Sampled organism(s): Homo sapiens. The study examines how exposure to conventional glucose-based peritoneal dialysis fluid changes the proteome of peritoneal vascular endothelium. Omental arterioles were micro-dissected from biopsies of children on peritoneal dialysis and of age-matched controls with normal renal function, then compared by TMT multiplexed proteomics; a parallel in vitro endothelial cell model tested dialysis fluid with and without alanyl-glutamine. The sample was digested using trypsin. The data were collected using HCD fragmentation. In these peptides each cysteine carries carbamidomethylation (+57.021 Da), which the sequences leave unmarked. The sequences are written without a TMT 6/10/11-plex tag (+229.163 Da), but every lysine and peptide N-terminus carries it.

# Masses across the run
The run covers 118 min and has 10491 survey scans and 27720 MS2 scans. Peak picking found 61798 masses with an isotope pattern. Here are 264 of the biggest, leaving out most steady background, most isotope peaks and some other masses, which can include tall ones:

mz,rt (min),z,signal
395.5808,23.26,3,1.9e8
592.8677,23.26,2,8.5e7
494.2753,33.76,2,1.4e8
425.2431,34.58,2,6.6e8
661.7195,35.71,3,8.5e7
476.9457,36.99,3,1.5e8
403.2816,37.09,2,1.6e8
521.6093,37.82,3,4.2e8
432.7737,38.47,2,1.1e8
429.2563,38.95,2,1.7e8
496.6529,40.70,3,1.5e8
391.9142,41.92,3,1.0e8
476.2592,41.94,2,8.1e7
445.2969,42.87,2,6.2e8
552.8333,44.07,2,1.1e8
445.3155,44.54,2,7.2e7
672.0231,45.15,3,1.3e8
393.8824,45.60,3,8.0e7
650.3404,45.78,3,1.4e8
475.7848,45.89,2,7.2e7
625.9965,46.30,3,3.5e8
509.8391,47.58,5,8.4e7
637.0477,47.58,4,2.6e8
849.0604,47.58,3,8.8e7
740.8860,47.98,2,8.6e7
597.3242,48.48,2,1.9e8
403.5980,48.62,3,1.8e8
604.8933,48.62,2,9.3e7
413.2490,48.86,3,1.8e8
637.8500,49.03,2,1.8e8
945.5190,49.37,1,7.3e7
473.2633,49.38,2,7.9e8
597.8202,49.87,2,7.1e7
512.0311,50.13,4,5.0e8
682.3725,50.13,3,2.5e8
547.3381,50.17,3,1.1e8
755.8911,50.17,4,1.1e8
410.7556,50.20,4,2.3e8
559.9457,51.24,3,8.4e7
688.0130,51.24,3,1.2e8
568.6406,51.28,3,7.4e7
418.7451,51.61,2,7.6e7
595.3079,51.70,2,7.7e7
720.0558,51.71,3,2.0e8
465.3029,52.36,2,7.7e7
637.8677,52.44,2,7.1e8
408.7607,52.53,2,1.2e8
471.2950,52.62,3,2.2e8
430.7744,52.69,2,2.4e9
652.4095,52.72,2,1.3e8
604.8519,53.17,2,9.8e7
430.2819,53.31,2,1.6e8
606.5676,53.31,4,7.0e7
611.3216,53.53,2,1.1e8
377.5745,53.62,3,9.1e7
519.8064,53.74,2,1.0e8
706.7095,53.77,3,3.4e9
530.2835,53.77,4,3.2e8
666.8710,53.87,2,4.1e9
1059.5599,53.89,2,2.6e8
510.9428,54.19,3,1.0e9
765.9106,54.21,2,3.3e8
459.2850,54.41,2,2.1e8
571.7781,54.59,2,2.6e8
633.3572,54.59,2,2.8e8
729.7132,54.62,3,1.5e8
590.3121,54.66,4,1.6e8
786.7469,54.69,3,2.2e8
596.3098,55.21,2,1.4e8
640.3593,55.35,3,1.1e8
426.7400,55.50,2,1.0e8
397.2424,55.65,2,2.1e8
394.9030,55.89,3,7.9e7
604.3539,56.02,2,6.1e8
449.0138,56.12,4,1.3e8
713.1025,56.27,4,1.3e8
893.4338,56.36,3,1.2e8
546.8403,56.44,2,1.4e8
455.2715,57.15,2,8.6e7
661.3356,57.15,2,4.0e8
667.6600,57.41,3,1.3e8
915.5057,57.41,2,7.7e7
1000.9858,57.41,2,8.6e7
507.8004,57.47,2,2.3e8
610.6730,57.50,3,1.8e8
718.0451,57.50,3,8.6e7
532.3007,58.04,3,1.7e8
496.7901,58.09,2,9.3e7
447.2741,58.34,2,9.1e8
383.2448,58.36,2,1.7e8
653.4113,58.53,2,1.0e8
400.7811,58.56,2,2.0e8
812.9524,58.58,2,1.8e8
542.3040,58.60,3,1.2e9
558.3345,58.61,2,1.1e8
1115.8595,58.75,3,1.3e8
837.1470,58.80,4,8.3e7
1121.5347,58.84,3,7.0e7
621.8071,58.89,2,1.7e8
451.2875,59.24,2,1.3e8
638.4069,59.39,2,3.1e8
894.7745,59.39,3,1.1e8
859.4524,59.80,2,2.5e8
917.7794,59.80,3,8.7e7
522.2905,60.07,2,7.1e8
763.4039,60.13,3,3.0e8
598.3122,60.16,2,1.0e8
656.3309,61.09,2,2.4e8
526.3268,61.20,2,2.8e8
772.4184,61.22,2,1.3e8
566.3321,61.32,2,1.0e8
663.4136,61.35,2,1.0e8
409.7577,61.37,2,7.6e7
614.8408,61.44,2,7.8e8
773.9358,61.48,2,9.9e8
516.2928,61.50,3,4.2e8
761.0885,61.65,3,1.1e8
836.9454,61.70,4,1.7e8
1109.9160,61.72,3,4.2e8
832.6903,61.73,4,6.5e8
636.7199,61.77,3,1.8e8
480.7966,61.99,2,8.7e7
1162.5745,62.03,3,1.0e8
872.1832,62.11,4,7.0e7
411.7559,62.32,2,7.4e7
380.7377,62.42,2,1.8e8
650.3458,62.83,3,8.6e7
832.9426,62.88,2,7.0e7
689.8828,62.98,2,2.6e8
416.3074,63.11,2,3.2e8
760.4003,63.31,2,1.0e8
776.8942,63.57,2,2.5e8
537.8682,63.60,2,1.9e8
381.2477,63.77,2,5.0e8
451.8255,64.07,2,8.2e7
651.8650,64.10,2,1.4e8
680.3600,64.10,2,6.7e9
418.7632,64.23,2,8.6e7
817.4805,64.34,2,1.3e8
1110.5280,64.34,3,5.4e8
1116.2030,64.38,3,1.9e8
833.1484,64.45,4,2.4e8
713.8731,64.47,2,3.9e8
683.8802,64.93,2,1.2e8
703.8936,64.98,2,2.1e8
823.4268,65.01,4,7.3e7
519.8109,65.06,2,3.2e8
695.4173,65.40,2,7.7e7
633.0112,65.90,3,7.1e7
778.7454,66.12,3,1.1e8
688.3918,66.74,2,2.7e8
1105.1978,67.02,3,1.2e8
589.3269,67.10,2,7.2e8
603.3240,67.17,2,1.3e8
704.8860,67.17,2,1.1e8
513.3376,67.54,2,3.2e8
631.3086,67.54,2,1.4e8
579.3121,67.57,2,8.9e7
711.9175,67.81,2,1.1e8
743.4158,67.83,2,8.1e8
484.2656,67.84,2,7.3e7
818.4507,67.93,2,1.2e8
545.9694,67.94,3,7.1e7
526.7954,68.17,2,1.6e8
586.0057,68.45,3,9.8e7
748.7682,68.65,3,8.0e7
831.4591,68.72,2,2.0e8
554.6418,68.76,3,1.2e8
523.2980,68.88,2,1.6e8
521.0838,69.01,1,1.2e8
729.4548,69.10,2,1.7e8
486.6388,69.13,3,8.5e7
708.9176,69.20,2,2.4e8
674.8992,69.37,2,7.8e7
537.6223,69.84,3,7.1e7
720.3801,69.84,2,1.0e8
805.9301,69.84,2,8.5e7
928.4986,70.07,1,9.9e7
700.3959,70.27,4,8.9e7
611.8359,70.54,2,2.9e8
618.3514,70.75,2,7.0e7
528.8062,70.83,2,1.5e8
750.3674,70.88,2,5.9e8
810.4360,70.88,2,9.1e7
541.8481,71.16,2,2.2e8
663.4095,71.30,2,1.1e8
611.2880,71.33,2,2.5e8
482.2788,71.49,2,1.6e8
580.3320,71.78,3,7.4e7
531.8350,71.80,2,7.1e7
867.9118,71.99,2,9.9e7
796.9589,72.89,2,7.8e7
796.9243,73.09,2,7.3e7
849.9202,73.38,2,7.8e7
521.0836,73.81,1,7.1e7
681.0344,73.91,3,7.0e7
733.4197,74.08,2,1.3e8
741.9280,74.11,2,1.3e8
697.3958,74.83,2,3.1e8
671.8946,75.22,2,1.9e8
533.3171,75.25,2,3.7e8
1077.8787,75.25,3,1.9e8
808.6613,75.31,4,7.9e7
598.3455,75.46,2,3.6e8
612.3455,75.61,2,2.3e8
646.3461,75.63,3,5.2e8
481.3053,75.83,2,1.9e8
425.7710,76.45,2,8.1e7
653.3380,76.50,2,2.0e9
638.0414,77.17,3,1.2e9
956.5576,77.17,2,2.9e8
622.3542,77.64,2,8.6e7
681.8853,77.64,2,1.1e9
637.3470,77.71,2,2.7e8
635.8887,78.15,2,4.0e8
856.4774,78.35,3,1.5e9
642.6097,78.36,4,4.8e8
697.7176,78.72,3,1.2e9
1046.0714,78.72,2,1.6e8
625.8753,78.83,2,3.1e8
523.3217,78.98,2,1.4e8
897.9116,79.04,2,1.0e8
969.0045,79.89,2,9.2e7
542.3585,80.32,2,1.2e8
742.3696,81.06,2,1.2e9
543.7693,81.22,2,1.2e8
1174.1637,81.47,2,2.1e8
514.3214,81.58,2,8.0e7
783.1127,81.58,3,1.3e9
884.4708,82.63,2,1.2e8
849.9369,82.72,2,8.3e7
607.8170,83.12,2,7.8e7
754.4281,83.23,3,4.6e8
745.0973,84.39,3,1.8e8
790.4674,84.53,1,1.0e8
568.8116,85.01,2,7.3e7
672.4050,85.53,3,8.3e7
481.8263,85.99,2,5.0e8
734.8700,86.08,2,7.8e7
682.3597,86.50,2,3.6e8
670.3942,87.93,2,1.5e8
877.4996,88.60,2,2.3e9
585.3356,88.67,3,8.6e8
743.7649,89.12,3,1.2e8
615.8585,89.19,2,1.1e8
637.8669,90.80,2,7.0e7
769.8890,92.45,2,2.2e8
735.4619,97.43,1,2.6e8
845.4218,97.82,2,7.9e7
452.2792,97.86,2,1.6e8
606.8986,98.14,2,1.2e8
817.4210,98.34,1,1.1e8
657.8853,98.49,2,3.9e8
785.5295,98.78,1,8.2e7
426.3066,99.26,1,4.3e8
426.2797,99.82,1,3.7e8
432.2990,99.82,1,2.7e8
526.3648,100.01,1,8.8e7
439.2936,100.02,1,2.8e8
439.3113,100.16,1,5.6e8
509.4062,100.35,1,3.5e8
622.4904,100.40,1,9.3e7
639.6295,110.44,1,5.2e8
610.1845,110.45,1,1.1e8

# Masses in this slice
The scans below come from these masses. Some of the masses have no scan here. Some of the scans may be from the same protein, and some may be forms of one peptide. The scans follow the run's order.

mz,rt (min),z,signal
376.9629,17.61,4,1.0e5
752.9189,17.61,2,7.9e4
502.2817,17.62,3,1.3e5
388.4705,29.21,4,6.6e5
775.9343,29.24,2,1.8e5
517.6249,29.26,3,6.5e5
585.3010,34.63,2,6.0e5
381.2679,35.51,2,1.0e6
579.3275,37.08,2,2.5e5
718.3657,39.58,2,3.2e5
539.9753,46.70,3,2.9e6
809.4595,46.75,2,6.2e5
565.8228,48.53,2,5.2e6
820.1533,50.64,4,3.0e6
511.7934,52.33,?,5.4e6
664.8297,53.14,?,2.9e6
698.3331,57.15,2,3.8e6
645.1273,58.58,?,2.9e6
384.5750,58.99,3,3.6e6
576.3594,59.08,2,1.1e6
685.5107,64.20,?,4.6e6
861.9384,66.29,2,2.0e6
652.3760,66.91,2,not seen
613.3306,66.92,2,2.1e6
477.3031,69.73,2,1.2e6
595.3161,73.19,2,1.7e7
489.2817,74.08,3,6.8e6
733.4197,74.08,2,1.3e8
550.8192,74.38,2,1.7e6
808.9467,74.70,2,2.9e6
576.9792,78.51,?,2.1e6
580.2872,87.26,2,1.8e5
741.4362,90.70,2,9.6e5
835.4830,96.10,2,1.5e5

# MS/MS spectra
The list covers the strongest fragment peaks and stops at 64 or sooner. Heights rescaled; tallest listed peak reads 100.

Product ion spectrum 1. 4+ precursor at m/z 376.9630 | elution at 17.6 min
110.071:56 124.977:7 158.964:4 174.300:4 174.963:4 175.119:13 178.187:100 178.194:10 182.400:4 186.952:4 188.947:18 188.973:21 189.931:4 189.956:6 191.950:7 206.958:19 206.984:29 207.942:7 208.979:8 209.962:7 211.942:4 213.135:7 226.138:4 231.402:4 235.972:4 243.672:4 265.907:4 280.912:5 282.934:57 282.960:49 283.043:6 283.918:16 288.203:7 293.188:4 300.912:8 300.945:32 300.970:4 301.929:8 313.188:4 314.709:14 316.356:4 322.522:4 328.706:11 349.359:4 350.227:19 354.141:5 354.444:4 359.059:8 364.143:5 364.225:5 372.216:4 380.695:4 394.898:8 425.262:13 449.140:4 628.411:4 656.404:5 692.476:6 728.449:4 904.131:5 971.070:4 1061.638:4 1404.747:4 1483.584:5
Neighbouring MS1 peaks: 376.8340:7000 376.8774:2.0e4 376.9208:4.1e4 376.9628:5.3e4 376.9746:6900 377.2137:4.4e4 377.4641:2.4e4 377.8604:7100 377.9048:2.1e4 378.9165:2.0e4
Leading candidate: RQAAAHTDHLR - 98%
Annotation: 110.071 immonium H | 175.119 y1 | 213.135 y3^2+ | 288.203 y2 | 293.188 b3^2+ | 322.522 b7^3+ | 328.706 b4^2+ | 364.225 b5^2+ | 380.695 y6-H2O^2+ | 425.262 y3 | 628.411 a4 | 656.404 b4

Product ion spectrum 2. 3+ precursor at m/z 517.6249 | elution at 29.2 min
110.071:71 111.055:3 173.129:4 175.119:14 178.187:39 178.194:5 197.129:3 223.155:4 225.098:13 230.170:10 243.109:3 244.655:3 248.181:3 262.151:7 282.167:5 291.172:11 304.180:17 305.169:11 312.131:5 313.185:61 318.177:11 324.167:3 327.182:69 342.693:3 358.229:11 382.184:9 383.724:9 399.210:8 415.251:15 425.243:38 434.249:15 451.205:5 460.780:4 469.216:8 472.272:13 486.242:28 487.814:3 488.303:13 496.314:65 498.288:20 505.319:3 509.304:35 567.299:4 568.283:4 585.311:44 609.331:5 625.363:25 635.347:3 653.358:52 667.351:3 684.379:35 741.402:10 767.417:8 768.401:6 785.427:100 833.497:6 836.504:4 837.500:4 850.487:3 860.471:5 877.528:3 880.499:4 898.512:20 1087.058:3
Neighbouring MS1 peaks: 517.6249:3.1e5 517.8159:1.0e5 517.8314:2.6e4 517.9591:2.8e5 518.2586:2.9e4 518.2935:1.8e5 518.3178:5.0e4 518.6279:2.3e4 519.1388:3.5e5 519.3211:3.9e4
Leading candidate: QGTHITVVSHSR - 99%
Annotation: 110.071 immonium H | 175.119 y1 | 225.098 int SH | 230.170 whole tag | 262.151 y2 | 312.131 int SHS | 318.177 b4-H2O^2+ | 324.167 int VSH | 327.182 b4^2+ | 342.693 y6^2+ | 358.229 b1 | 382.184 y3-NH3 | 383.724 b5^2+ | 399.210 y3 | 415.251 b2 | 425.243 b6-H2O^2+ | 434.249 b6^2+ | 469.216 y4-NH3 | 486.242 y4 | 488.303 a3 | 498.288 b3-H2O | 567.299 y5-H2O | 568.283 y5-NH3 | 585.311 y5 | 625.363 a4 | 635.347 b4-H2O | 653.358 b4 | 667.351 y6-NH3 | 684.379 y6 | 767.417 y7-H2O | 768.401 y7-NH3 | 785.427 y7 | 880.499 y8-H2O | 898.512 y8

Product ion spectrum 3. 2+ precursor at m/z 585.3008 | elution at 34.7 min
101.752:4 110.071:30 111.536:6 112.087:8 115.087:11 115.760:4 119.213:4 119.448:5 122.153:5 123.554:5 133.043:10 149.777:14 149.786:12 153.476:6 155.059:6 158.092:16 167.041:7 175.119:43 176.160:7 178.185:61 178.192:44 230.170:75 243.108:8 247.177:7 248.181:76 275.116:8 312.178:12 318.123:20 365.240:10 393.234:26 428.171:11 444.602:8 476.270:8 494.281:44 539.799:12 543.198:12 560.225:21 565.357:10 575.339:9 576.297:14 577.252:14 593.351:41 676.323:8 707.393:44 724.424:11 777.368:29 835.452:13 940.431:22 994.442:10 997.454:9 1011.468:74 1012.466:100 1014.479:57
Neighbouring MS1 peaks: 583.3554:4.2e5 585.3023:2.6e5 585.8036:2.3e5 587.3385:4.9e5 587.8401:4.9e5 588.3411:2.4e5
Leading candidate: YTVNQCR - 99%
Annotation: 112.087 immonium R-NH3 | 133.043 immonium C(cam) | 158.092 y1-NH3 | 175.119 y1 | 230.170 whole tag | 318.123 y2-NH3 | 365.240 a1 | 393.234 b1 | 476.270 b2-H2O | 494.281 b2 | 560.225 y4-NH3 | 565.357 a3 | 575.339 b3-H2O | 576.297 prec-H2O^2+ | 577.252 y4 | 593.351 b3 | 676.323 y5 | 707.393 b4 | 777.368 y6 | 835.452 b5

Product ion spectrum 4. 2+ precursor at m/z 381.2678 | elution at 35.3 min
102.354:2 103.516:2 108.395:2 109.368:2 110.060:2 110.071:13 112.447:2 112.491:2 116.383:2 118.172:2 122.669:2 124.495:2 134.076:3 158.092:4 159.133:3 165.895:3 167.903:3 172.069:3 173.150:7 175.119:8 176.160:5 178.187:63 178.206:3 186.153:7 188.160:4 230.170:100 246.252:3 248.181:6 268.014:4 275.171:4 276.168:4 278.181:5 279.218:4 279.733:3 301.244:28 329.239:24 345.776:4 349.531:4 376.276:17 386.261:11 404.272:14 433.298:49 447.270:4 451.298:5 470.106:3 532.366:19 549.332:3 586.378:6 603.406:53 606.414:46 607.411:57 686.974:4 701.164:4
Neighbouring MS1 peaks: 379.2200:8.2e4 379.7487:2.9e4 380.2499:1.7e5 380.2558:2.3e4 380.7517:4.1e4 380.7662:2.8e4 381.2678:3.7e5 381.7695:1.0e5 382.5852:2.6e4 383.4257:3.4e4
Leading candidate: unidentified

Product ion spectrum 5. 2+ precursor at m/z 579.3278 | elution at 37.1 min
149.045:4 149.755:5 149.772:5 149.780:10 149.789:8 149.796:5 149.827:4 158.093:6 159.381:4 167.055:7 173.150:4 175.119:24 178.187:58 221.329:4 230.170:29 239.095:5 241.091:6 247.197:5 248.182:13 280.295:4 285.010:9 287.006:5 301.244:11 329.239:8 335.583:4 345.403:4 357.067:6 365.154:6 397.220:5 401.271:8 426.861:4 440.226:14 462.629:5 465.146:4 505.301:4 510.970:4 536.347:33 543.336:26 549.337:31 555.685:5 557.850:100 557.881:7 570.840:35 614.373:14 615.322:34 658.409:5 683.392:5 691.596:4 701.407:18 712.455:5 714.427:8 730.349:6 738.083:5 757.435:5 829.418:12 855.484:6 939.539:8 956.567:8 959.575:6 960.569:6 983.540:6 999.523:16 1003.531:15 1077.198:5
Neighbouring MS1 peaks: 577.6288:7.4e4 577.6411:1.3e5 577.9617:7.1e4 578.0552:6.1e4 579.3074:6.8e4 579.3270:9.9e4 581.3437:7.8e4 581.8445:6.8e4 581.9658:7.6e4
Leading candidate: VVDASPGQR - 99%
Annotation: 158.093 y1-NH3 | 175.119 y1 | 230.170 whole tag | 301.244 a1 | 329.239 b1 | 440.226 y4-NH3 | 543.336 b3 | 614.373 b4 | 615.322 y6 | 683.392 b5-H2O | 701.407 b5 | 730.349 y7 | 829.418 y8 | 855.484 b7 | 983.540 b8

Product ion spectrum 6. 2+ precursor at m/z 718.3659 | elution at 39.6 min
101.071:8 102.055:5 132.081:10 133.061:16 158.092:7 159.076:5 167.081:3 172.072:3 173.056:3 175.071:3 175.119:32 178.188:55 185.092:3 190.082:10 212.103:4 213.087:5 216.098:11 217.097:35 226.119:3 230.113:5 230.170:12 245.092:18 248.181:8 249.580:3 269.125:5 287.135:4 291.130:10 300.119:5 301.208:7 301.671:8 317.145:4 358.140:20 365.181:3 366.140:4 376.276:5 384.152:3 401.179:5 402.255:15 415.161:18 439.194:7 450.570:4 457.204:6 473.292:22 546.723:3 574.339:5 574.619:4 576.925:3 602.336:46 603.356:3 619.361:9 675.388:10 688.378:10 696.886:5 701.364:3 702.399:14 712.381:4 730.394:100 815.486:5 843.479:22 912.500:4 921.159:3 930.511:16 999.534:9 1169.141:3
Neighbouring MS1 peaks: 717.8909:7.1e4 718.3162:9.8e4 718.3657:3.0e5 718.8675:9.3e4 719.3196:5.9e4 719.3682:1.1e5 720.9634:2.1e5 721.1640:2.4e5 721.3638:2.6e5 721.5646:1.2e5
Leading candidate: ATAEQISSQTGN - 99%
Annotation: 101.071 immonium Q | 102.055 immonium E | 133.061 y1 | 159.076 int TG | 172.072 y2-H2O | 173.056 y2-NH3 | 175.071 int SS | 190.082 y2 | 212.103 int QT-H2O | 216.098 int SQ | 230.113 int QT | 230.170 whole tag | 269.125 int QTG-H2O | 287.135 int QTG | 291.130 y3 | 301.208 b1 | 317.145 int SQT | 401.179 y4-H2O | 402.255 b2 | 473.292 b3 | 574.339 a4 | 602.336 b4 | 702.399 a5 | 712.381 b5-H2O | 730.394 b5 | 815.486 a6 | 843.479 b6 | 912.500 b7-H2O | 930.511 b7 | 999.534 b8-H2O

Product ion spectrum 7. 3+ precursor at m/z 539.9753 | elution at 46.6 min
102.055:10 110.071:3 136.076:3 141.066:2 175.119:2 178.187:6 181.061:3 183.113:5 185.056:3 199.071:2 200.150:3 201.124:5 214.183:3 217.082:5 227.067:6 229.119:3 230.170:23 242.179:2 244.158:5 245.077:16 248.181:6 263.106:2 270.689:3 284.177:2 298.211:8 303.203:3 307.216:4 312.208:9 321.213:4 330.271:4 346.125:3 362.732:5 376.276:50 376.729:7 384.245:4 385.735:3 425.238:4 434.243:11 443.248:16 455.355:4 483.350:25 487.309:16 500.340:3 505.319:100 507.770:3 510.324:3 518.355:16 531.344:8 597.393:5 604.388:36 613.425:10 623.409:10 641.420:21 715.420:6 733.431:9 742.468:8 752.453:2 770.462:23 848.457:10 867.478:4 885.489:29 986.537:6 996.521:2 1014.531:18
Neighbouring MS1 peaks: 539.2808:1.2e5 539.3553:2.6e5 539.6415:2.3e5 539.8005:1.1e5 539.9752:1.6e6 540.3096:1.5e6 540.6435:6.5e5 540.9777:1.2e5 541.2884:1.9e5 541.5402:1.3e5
Leading candidate: GEQDLIEDLK - 90%
Annotation: 102.055 immonium E | 230.170 whole tag | 376.276 y1 | 604.388 y3 | 715.420 y4-H2O | 733.431 y4 | 867.478 b6-H2O | 885.489 b6 | 986.537 a7 | 996.521 b7-H2O | 1014.531 b7

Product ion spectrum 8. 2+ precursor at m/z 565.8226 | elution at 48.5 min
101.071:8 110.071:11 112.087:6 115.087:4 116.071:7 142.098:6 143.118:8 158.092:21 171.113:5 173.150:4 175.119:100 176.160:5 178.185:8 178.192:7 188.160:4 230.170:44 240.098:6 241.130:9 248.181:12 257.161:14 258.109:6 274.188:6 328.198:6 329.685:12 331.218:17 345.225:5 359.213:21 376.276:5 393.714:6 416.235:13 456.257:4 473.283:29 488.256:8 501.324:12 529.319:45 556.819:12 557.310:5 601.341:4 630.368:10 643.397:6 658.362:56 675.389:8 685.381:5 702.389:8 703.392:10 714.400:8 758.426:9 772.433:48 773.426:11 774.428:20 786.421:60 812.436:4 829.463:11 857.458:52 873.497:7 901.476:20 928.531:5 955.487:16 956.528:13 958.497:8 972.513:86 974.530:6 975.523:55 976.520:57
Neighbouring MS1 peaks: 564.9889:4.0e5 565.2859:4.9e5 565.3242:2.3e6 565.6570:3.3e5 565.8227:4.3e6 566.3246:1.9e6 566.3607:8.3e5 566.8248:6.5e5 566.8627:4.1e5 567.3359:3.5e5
Leading candidate: EGLEQAVR - 99%
Annotation: 101.071 immonium Q | 112.087 immonium R-NH3 | 143.118 int GL-CO | 158.092 y1-NH3 | 171.113 int GL | 175.119 y1 | 230.170 whole tag | 240.098 int EQ-H2O | 257.161 y2-NH3 | 258.109 int EQ | 274.188 y2 | 328.198 y3-NH3 | 331.218 a1 | 345.225 y3 | 359.213 b1 | 416.235 b2 | 456.257 y4-NH3 | 473.283 y4 | 501.324 a3 | 529.319 b3 | 556.819 prec-H2O^2+ | 557.310 prec-NH3^2+ | 630.368 a4 | 658.362 b4 | 758.426 a5 | 772.433 y7 | 786.421 b5 | 829.463 a6 | 857.458 b6 | 928.531 a7 | 956.528 b7

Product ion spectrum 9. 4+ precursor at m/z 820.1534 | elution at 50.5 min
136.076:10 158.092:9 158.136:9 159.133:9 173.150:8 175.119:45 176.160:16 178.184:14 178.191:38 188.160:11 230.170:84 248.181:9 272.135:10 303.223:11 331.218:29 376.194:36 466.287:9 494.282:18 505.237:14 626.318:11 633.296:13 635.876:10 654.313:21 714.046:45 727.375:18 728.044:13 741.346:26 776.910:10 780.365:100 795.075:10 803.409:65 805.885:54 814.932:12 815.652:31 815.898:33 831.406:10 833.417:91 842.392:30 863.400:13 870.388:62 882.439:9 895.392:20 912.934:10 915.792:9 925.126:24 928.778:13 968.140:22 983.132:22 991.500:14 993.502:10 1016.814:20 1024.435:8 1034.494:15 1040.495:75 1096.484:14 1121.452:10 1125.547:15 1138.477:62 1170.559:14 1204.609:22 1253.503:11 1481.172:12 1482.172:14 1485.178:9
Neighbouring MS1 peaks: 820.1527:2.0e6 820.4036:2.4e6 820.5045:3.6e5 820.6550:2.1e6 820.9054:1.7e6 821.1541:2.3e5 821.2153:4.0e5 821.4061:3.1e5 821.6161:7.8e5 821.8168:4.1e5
Leading candidate: TYCSEPEKVDKDNEDFQESNR - 99%
Annotation: 136.076 immonium Y | 158.092 y1-NH3 | 175.119 y1 | 230.170 whole tag | 272.135 y2-NH3 | 303.223 a1 | 331.218 b1 | 376.194 y3 | 466.287 a2 | 494.282 b2 | 505.237 y4 | 626.318 a3 | 633.296 y5 | 654.313 b3 | 714.046 b12^3+ | 727.375 b8^2+ | 728.044 y14^3+ | 741.346 b4 | 776.910 b9^2+ | 780.365 y6 | 795.075 b14^3+ | 803.409 y16^3+ | 805.885 y11^2+ | 815.652 prec-H2O^4+ | 815.898 prec-NH3^4+ | 833.417 b15^3+ | 842.392 a5 | 863.400 y12^2+ | 870.388 b5 | 882.439 b16^3+ | 895.392 y7 | 912.934 y13^2+ | 925.126 b17^3+ | 928.778 y19^3+ | 968.140 b18^3+ | 983.132 y20^3+ | 1024.435 y8 | 1096.484 b7 | 1121.452 y9-NH3 | 1138.477 y9 | 1204.609 y16^2+ | 1253.503 y10

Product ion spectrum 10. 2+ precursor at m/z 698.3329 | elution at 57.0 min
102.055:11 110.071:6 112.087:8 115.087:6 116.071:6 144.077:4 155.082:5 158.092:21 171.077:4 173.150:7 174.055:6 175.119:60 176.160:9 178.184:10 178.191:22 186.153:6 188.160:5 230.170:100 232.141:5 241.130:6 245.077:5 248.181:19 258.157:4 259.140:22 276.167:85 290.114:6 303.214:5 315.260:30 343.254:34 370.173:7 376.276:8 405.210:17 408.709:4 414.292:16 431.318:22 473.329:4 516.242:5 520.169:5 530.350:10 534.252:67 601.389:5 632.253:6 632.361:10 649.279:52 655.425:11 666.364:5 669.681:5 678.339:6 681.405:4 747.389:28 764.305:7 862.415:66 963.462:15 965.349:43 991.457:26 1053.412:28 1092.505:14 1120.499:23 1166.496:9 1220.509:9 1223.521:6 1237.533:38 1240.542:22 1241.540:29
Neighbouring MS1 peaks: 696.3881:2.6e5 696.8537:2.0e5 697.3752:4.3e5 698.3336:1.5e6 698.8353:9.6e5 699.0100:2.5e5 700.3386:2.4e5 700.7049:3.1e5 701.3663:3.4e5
Leading candidate: IAW[Dioxidation]DDEETR - 90%
Annotation: 102.055 immonium E | 112.087 immonium R-NH3 | 158.092 y1-NH3 | 175.119 y1 | 230.170 whole tag | 245.077 int DE | 258.157 y2-H2O | 259.140 y2-NH3 | 276.167 y2 | 290.114 int AW[Dioxidation] | 315.260 a1 | 343.254 b1 | 405.210 y3 | 414.292 b2 | 516.242 y4-H2O | 520.169 int AW[Dioxidation]DD | 534.252 y4 | 632.253 y5-NH3 | 632.361 b3 | 649.279 y5 | 747.389 b4 | 764.305 y6 | 862.415 b5 | 963.462 a6 | 965.349 y7-NH3 | 991.457 b6 | 1053.412 y8 | 1092.505 a7 | 1120.499 b7

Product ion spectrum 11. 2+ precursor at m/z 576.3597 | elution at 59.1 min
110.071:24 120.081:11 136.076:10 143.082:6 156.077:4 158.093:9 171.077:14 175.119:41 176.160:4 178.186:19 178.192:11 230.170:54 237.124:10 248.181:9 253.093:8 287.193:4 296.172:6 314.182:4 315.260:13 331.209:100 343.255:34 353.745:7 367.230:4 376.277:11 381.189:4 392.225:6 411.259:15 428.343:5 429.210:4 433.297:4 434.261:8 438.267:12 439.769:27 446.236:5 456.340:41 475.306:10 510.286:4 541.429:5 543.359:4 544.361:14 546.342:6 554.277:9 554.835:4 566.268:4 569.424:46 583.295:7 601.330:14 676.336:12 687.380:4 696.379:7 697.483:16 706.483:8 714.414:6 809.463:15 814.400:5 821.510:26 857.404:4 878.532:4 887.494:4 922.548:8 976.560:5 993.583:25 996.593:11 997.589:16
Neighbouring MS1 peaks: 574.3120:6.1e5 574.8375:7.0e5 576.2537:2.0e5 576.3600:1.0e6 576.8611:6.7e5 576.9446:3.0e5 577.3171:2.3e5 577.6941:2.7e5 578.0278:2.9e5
Leading candidate: LLIHDGVR - 99%
Annotation: 110.071 immonium H | 158.093 y1-NH3 | 175.119 y1 | 230.170 whole tag | 253.093 int HD | 314.182 y3-NH3 | 315.260 a1 | 331.209 y3 | 343.255 b1 | 353.745 b4^2+ | 411.259 b5^2+ | 428.343 a2 | 429.210 y4-NH3 | 439.769 b6^2+ | 446.236 y4 | 456.340 b2 | 541.429 a3 | 566.268 y5-NH3 | 569.424 b3 | 583.295 y5 | 696.379 y6 | 706.483 b4 | 809.463 y7 | 821.510 b5 | 878.532 b6

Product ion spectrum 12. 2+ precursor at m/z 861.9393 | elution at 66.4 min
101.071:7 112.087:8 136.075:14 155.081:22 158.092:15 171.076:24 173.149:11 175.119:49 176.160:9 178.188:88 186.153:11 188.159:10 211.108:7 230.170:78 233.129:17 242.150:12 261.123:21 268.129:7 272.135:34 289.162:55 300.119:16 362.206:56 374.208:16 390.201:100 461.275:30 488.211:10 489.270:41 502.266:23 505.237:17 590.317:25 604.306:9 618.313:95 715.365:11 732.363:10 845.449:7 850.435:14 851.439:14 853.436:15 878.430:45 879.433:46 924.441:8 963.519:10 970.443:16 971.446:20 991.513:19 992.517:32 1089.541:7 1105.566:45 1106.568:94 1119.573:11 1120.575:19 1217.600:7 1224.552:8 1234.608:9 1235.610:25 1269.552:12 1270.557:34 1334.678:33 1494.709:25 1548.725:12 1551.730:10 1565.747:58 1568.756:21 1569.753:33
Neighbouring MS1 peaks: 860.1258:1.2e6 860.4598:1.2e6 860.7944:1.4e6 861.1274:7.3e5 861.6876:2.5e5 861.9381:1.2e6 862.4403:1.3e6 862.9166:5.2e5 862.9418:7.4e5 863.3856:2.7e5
Leading candidate: CVEPYIQVSENR - 99%
Annotation: 101.071 immonium Q | 112.087 immonium R-NH3 | 136.075 immonium Y | 158.092 y1-NH3 | 175.119 y1 | 230.170 whole tag | 233.129 int PY-CO | 242.150 int IQ | 261.123 int PY | 272.135 y2-NH3 | 289.162 y2 | 362.206 a1 | 374.208 int PYI | 390.201 b1 | 461.275 a2 | 488.211 y4-NH3 | 489.270 b2 | 502.266 int PYIQ | 505.237 y4 | 590.317 a3 | 604.306 y5 | 618.313 b3 | 715.365 b4 | 732.363 y6 | 845.449 y7 | 850.435 a5 | 851.439 a5 13C | 878.430 b5 | 879.433 b5 13C | 963.519 a6 | 991.513 b6 | 1105.566 y9 | 1119.573 b7 | 1234.608 y10

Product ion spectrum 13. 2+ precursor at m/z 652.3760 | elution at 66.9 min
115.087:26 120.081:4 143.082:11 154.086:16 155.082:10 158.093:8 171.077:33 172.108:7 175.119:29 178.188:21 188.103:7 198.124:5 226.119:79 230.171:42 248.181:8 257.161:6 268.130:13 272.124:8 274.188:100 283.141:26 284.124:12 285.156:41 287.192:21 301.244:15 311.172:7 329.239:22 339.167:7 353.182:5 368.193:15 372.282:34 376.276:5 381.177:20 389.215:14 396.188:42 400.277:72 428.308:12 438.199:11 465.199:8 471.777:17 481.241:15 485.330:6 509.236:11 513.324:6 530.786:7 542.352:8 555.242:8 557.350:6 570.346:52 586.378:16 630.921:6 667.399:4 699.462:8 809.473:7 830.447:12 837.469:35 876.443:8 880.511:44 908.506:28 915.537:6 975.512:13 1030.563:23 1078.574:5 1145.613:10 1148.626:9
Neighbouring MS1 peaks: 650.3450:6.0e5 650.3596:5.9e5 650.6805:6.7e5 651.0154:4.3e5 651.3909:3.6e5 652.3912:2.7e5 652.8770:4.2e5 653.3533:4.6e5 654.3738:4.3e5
Leading candidate: VVGTITDDVR - 99%
Annotation: 158.093 y1-NH3 | 175.119 y1 | 230.171 whole tag | 257.161 y2-NH3 | 274.188 y2 | 301.244 a1 | 329.239 b1 | 389.215 y3 | 428.308 b2 | 485.330 b3 | 586.378 b4 | 699.462 b5 | 876.443 y8 | 915.537 b7 | 975.512 y9 | 1030.563 b8

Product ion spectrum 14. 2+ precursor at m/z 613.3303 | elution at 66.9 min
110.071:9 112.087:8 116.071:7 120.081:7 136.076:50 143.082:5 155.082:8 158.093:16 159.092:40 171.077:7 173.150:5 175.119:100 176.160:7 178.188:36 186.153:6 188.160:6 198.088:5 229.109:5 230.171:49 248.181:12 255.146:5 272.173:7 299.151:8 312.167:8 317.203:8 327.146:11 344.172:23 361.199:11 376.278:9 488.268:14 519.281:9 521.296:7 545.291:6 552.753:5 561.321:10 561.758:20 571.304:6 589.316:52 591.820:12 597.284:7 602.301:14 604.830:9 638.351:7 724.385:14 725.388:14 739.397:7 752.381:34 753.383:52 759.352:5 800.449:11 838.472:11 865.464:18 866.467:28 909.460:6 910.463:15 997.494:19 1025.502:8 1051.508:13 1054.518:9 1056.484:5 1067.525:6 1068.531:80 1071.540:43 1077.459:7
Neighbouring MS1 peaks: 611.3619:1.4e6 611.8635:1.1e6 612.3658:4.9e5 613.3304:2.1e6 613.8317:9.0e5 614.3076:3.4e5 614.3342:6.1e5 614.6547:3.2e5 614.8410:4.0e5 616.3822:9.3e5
Leading candidate: SGNTYLWR - 99%
Annotation: 112.087 immonium R-NH3 | 136.076 immonium Y | 158.093 y1-NH3 | 159.092 immonium W | 175.119 y1 | 230.171 whole tag | 317.203 b1 | 344.172 y2-NH3 | 361.199 y2 | 488.268 b3 | 561.321 a4 | 571.304 b4-H2O | 589.316 b4 | 724.385 a5 | 752.381 b5 | 865.464 b6 | 909.460 y7

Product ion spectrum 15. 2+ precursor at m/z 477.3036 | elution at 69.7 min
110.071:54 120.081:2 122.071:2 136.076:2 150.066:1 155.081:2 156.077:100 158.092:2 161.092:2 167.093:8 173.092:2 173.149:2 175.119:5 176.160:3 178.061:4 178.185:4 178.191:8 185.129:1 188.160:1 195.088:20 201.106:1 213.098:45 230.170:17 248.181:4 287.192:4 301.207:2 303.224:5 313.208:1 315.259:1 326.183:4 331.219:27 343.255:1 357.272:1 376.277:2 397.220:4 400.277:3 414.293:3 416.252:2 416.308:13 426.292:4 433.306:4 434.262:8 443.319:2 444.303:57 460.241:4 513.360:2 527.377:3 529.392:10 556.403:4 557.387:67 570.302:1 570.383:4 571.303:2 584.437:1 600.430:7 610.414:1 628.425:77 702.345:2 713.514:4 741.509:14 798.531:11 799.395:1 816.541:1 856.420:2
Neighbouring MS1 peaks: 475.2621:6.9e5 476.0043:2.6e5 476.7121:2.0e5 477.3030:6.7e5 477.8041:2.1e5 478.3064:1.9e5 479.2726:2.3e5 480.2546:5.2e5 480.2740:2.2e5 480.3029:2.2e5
Leading candidate: TIIALGH - 99%
Annotation: 110.071 immonium H | 156.077 y1 | 185.129 int IA | 195.088 y2-H2O | 213.098 y2 | 230.170 whole tag | 303.224 a1 | 326.183 y3 | 331.219 b1 | 397.220 y4 | 416.308 a2 | 426.292 b2-H2O | 444.303 b2 | 529.392 a3 | 557.387 b3 | 600.430 a4 | 610.414 b4-H2O | 628.425 b4 | 713.514 a5 | 741.509 b5 | 798.531 b6

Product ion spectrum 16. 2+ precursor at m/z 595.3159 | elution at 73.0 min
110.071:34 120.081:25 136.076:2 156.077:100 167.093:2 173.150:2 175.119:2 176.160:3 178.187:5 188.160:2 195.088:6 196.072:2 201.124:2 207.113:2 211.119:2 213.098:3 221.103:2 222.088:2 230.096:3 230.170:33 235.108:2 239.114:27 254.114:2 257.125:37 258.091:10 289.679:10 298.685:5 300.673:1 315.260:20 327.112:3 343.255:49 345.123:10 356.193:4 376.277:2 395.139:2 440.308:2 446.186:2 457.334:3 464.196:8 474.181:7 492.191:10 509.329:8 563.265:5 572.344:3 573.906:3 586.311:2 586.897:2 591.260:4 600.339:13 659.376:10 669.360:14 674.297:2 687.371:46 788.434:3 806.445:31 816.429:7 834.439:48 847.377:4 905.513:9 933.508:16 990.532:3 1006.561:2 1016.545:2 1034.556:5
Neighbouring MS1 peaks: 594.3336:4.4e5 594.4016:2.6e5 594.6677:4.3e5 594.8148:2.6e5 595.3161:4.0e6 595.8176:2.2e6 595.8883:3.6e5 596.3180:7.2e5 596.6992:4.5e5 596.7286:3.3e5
Leading candidate: LPCSFVTH - 99%
Annotation: 110.071 immonium H | 120.081 immonium F | 156.077 y1 | 201.124 int VT | 207.113 int SF-CO | 230.096 int PC-CO | 230.170 whole tag | 235.108 int SF | 239.114 y2-H2O | 257.125 y2 | 258.091 int PC | 315.260 a1 | 327.112 int PCS-H2O | 343.255 b1 | 345.123 int PCS | 356.193 y3 | 395.139 int CSF | 440.308 b2 | 492.191 int PCSF | 572.344 a3 | 586.311 prec-H2O^2+ | 591.260 int PCSFV | 600.339 b3 | 659.376 a4 | 669.360 b4-H2O | 687.371 b4 | 806.445 a5 | 816.429 b5-H2O | 834.439 b5 | 847.377 y7 | 905.513 a6 | 933.508 b6 | 1006.561 a7 | 1016.545 b7-H2O | 1034.556 b7

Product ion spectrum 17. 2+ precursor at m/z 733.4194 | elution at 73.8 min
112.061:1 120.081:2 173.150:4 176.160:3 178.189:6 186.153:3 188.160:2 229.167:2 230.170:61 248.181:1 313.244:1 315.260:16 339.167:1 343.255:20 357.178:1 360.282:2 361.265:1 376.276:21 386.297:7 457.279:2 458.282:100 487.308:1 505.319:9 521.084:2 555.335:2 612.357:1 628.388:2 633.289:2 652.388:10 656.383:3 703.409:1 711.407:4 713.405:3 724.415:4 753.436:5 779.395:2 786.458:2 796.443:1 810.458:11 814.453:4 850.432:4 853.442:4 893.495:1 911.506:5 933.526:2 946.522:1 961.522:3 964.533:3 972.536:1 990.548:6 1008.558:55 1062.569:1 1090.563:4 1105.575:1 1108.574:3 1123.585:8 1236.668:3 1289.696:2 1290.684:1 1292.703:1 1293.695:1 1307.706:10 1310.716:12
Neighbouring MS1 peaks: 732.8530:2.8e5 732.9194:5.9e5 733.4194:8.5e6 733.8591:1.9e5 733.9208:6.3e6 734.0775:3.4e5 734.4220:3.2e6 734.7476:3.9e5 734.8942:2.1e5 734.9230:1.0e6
Leading candidate: LDPTGTFEK - 99%
Annotation: 120.081 immonium F | 230.170 whole tag | 315.260 a1 | 343.255 b1 | 357.178 int PTGT | 376.276 y1 | 458.282 b2 | 487.308 y2-H2O | 505.319 y2 | 555.335 b3 | 628.388 a4 | 633.289 int PTGTFE | 652.388 y3 | 656.383 b4 | 713.405 b5 | 724.415 prec-H2O^2+ | 753.436 y4 | 786.458 a6 | 796.443 b6-H2O | 810.458 y5 | 814.453 b6 | 893.495 y6-H2O | 911.506 y6 | 933.526 a7 | 961.522 b7 | 990.548 y7-H2O | 1008.558 y7 | 1062.569 a8 | 1090.563 b8 | 1105.575 y8-H2O | 1123.585 y8

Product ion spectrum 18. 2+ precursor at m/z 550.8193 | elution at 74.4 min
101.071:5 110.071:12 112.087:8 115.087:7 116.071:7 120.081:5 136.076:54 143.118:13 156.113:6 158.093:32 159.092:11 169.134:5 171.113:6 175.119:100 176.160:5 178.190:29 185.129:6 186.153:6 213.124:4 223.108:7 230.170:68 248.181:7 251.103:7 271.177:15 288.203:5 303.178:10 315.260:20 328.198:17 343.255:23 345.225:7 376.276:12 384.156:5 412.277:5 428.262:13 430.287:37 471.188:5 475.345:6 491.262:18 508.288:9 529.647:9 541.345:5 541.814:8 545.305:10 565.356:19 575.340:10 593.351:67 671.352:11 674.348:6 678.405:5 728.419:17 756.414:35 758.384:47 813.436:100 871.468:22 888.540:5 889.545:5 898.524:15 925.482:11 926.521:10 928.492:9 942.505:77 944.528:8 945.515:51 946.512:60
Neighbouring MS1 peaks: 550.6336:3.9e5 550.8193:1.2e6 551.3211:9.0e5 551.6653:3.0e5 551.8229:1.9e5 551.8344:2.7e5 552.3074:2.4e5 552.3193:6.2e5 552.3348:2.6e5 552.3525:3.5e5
Leading candidate: LSYYGLR - 99%
Annotation: 112.087 immonium R-NH3 | 136.076 immonium Y | 143.118 int GL-CO | 158.093 y1-NH3 | 171.113 int GL | 175.119 y1 | 223.108 int SY-CO | 230.170 whole tag | 251.103 int SY | 271.177 y2-NH3 | 288.203 y2 | 315.260 a1 | 328.198 y3-NH3 | 343.255 b1 | 345.225 y3 | 384.156 int YYG | 412.277 b2-H2O | 430.287 b2 | 471.188 int SYYG | 491.262 y4-NH3 | 508.288 y4 | 541.814 prec-H2O^2+ | 565.356 a3 | 575.340 b3-H2O | 593.351 b3 | 671.352 y5 | 728.419 a4 | 756.414 b4 | 758.384 y6 | 813.436 b5 | 898.524 a6 | 926.521 b6

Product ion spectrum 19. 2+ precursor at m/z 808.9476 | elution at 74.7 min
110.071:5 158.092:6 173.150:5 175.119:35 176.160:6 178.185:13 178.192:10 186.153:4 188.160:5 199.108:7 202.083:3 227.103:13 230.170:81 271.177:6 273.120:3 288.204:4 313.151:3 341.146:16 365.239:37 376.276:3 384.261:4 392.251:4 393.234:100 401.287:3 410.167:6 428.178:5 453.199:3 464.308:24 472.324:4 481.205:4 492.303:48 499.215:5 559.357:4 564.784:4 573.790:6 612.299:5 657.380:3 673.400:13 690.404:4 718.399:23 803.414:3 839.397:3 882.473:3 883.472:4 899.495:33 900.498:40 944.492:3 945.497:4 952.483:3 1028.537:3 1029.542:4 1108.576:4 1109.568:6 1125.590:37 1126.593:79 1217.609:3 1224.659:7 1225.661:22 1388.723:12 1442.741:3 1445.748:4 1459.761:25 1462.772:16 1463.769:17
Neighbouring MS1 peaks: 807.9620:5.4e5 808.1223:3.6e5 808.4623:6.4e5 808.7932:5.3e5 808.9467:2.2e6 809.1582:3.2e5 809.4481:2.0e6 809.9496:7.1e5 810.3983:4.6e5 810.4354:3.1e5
Leading candidate: YVPEPENSALLR - 99%
Annotation: 158.092 y1-NH3 | 175.119 y1 | 199.108 int PE-CO | 202.083 int NS | 227.103 int PE | 230.170 whole tag | 271.177 y2-NH3 | 273.120 int NSA | 288.204 y2 | 341.146 int PEN | 365.239 a1 | 384.261 y3-NH3 | 393.234 b1 | 401.287 y3 | 428.178 int PENS | 453.199 int PEPE | 464.308 a2 | 472.324 y4 | 492.303 b2 | 499.215 int PENSA | 559.357 y5 | 612.299 int PENSAL | 673.400 y6 | 690.404 a4 | 718.399 b4 | 882.473 y8-NH3 | 899.495 y8 | 944.492 b6 | 1028.537 y9 | 1125.590 y10 | 1224.659 y11

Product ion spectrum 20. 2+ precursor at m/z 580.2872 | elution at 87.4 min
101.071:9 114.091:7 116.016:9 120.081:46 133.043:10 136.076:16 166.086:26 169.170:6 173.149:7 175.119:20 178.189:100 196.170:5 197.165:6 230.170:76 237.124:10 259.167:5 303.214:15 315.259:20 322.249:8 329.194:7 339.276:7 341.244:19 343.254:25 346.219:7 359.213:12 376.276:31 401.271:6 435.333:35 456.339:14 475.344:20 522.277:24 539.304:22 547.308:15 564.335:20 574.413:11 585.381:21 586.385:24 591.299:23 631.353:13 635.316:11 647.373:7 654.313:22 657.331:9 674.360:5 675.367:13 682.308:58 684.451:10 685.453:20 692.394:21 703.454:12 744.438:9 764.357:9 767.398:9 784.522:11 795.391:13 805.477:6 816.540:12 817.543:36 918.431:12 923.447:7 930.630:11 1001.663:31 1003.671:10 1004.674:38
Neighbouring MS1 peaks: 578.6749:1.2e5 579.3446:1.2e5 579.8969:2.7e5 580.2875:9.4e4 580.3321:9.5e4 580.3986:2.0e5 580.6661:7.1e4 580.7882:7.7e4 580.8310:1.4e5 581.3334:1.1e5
Leading candidate: EYCIQAF - 98%
Annotation: 101.071 immonium Q | 120.081 immonium F | 133.043 immonium C(cam) | 136.076 immonium Y | 166.086 y1 | 230.170 whole tag | 237.124 y2 | 359.213 b1 | 522.277 b2 | 654.313 a3 | 682.308 b3 | 767.398 a4 | 795.391 b4 | 923.447 b5

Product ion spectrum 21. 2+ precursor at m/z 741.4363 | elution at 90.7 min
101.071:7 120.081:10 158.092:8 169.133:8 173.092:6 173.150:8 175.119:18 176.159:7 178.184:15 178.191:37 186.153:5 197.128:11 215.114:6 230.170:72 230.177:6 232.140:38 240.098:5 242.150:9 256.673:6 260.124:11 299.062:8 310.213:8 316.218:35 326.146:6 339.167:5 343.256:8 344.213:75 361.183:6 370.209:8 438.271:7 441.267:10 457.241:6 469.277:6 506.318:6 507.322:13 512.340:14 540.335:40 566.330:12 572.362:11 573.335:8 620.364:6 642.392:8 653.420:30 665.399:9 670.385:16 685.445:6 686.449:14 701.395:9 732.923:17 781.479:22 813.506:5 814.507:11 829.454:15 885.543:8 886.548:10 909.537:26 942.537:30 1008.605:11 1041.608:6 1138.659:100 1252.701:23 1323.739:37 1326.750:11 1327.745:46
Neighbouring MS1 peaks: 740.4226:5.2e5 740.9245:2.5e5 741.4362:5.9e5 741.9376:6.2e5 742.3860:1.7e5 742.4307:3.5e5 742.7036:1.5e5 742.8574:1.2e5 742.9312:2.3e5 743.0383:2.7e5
Leading candidate: NPVLQQVLEGR - 99%
Annotation: 101.071 immonium Q | 158.092 y1-NH3 | 169.133 int PV-CO | 175.119 y1 | 197.128 int PV | 215.114 y2-NH3 | 230.170 whole tag | 232.140 y2 | 242.150 int LQ | 310.213 int PVL | 316.218 a1 | 344.213 b1 | 361.183 y3 | 370.209 int LQQ | 438.271 int PVLQ | 441.267 b2 | 457.241 y4-NH3 | 469.277 int VLQQ | 512.340 a3 | 540.335 b3 | 566.330 int PVLQQ | 573.335 y5 | 653.420 b4 | 665.399 int PVLQQV | 701.395 y6 | 732.923 prec-NH3^2+ | 781.479 b5 | 829.454 y7 | 909.537 b6 | 942.537 y8 | 1008.605 b7 | 1041.608 y9 | 1138.659 y10

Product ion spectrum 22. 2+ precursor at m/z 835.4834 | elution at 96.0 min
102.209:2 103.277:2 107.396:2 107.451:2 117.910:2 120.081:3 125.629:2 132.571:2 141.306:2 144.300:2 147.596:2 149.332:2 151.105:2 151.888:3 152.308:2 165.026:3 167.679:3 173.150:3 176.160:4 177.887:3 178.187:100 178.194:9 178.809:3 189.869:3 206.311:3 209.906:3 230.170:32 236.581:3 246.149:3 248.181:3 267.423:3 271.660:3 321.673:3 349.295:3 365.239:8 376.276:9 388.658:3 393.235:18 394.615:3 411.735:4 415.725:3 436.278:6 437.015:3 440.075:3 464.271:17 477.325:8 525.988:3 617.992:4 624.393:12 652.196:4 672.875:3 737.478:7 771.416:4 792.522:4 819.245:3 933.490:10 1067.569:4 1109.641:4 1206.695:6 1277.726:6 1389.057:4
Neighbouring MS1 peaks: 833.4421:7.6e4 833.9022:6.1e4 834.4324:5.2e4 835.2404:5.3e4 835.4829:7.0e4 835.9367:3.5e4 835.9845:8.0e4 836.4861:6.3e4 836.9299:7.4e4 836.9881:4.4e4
Leading candidate: YAPSGIDIFTK - 99%
Annotation: 120.081 immonium F | 230.170 whole tag | 365.239 a1 | 376.276 y1 | 393.235 b1 | 436.278 a2 | 464.271 b2 | 477.325 y2 | 624.393 y3 | 737.478 y4 | 933.490 b7 | 1109.641 y8 | 1206.695 y9 | 1277.726 y10

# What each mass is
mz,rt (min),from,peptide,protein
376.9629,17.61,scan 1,RQAAAHTDHLR,IMMT
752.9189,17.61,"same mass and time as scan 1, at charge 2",RQAAAHTDHLR,IMMT
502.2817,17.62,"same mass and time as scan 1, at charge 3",RQAAAHTDHLR,IMMT
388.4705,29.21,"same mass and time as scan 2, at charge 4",QGTHITVVSHSR,PDHB
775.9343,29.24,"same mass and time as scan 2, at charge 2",QGTHITVVSHSR,PDHB
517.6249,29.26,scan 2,QGTHITVVSHSR,PDHB
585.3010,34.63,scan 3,YTVNQCR,CP
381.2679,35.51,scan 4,no label,-
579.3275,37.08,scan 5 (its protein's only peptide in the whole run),VVDASPGQR,PAPLN (rests on one peptide)
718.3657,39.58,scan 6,ATAEQISSQTGN,DECR1
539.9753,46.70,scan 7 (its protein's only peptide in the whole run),GEQDLIEDLK,NET1 (rests on one peptide)
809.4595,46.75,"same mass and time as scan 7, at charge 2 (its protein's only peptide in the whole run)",GEQDLIEDLK,NET1 (rests on one peptide)
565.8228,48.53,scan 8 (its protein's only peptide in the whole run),EGLEQAVR,HYI (rests on one peptide)
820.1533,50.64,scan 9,TYCSEPEKVDKDNEDFQESNR,CP
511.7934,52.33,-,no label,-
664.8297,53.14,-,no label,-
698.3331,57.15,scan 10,IAW[Dioxidation]DDEETR,PCCA
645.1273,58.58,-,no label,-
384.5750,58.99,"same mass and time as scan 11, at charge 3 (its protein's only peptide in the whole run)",LLIHDGVR,LHPP (rests on one peptide)
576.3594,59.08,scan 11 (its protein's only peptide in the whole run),LLIHDGVR,LHPP (rests on one peptide)
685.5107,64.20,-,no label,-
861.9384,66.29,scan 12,CVEPYIQVSENR,EFEMP2
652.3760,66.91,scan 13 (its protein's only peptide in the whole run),VVGTITDDVR,RPL18 (rests on one peptide)
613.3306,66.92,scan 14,SGNTYLWR,CP
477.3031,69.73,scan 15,TIIALGH,CAND1
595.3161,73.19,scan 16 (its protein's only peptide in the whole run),LPCSFVTH,EPB41L2 (or a close relative) (rests on one peptide)
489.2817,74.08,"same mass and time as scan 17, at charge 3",LDPTGTFEK,DECR1
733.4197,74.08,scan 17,LDPTGTFEK,DECR1
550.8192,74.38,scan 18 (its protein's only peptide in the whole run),LSYYGLR,TOP2B (rests on one peptide)
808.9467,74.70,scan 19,YVPEPENSALLR,PSMD2
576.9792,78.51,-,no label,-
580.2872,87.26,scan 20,EYCIQAF,CAND1
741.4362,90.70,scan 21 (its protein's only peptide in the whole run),NPVLQQVLEGR,GSDME (rests on one peptide)
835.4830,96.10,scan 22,YAPSGIDIFTK,CP

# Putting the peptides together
- Scans 3, 9, 14 and 22: 4 peptides of Ceruloplasmin (CP, P00450). These scans cover residues 238-258, 385-395, 661-668 and 713-719 of its 1065 residues.
- Scans 6 and 17: 2 peptides of 2,4-dienoyl-CoA reductase [(3E)-enoyl-CoA-producing], mitochondrial (DECR1, Q16698). These scans cover residues 98-109 and 252-260 of its 335 residues.
- Scans 15 and 20: 2 peptides of Cullin-associated NEDD8-dissociated protein 1 (CAND1, Q86VP6). These scans cover residues 195-201 and 273-279 of its 1230 residues.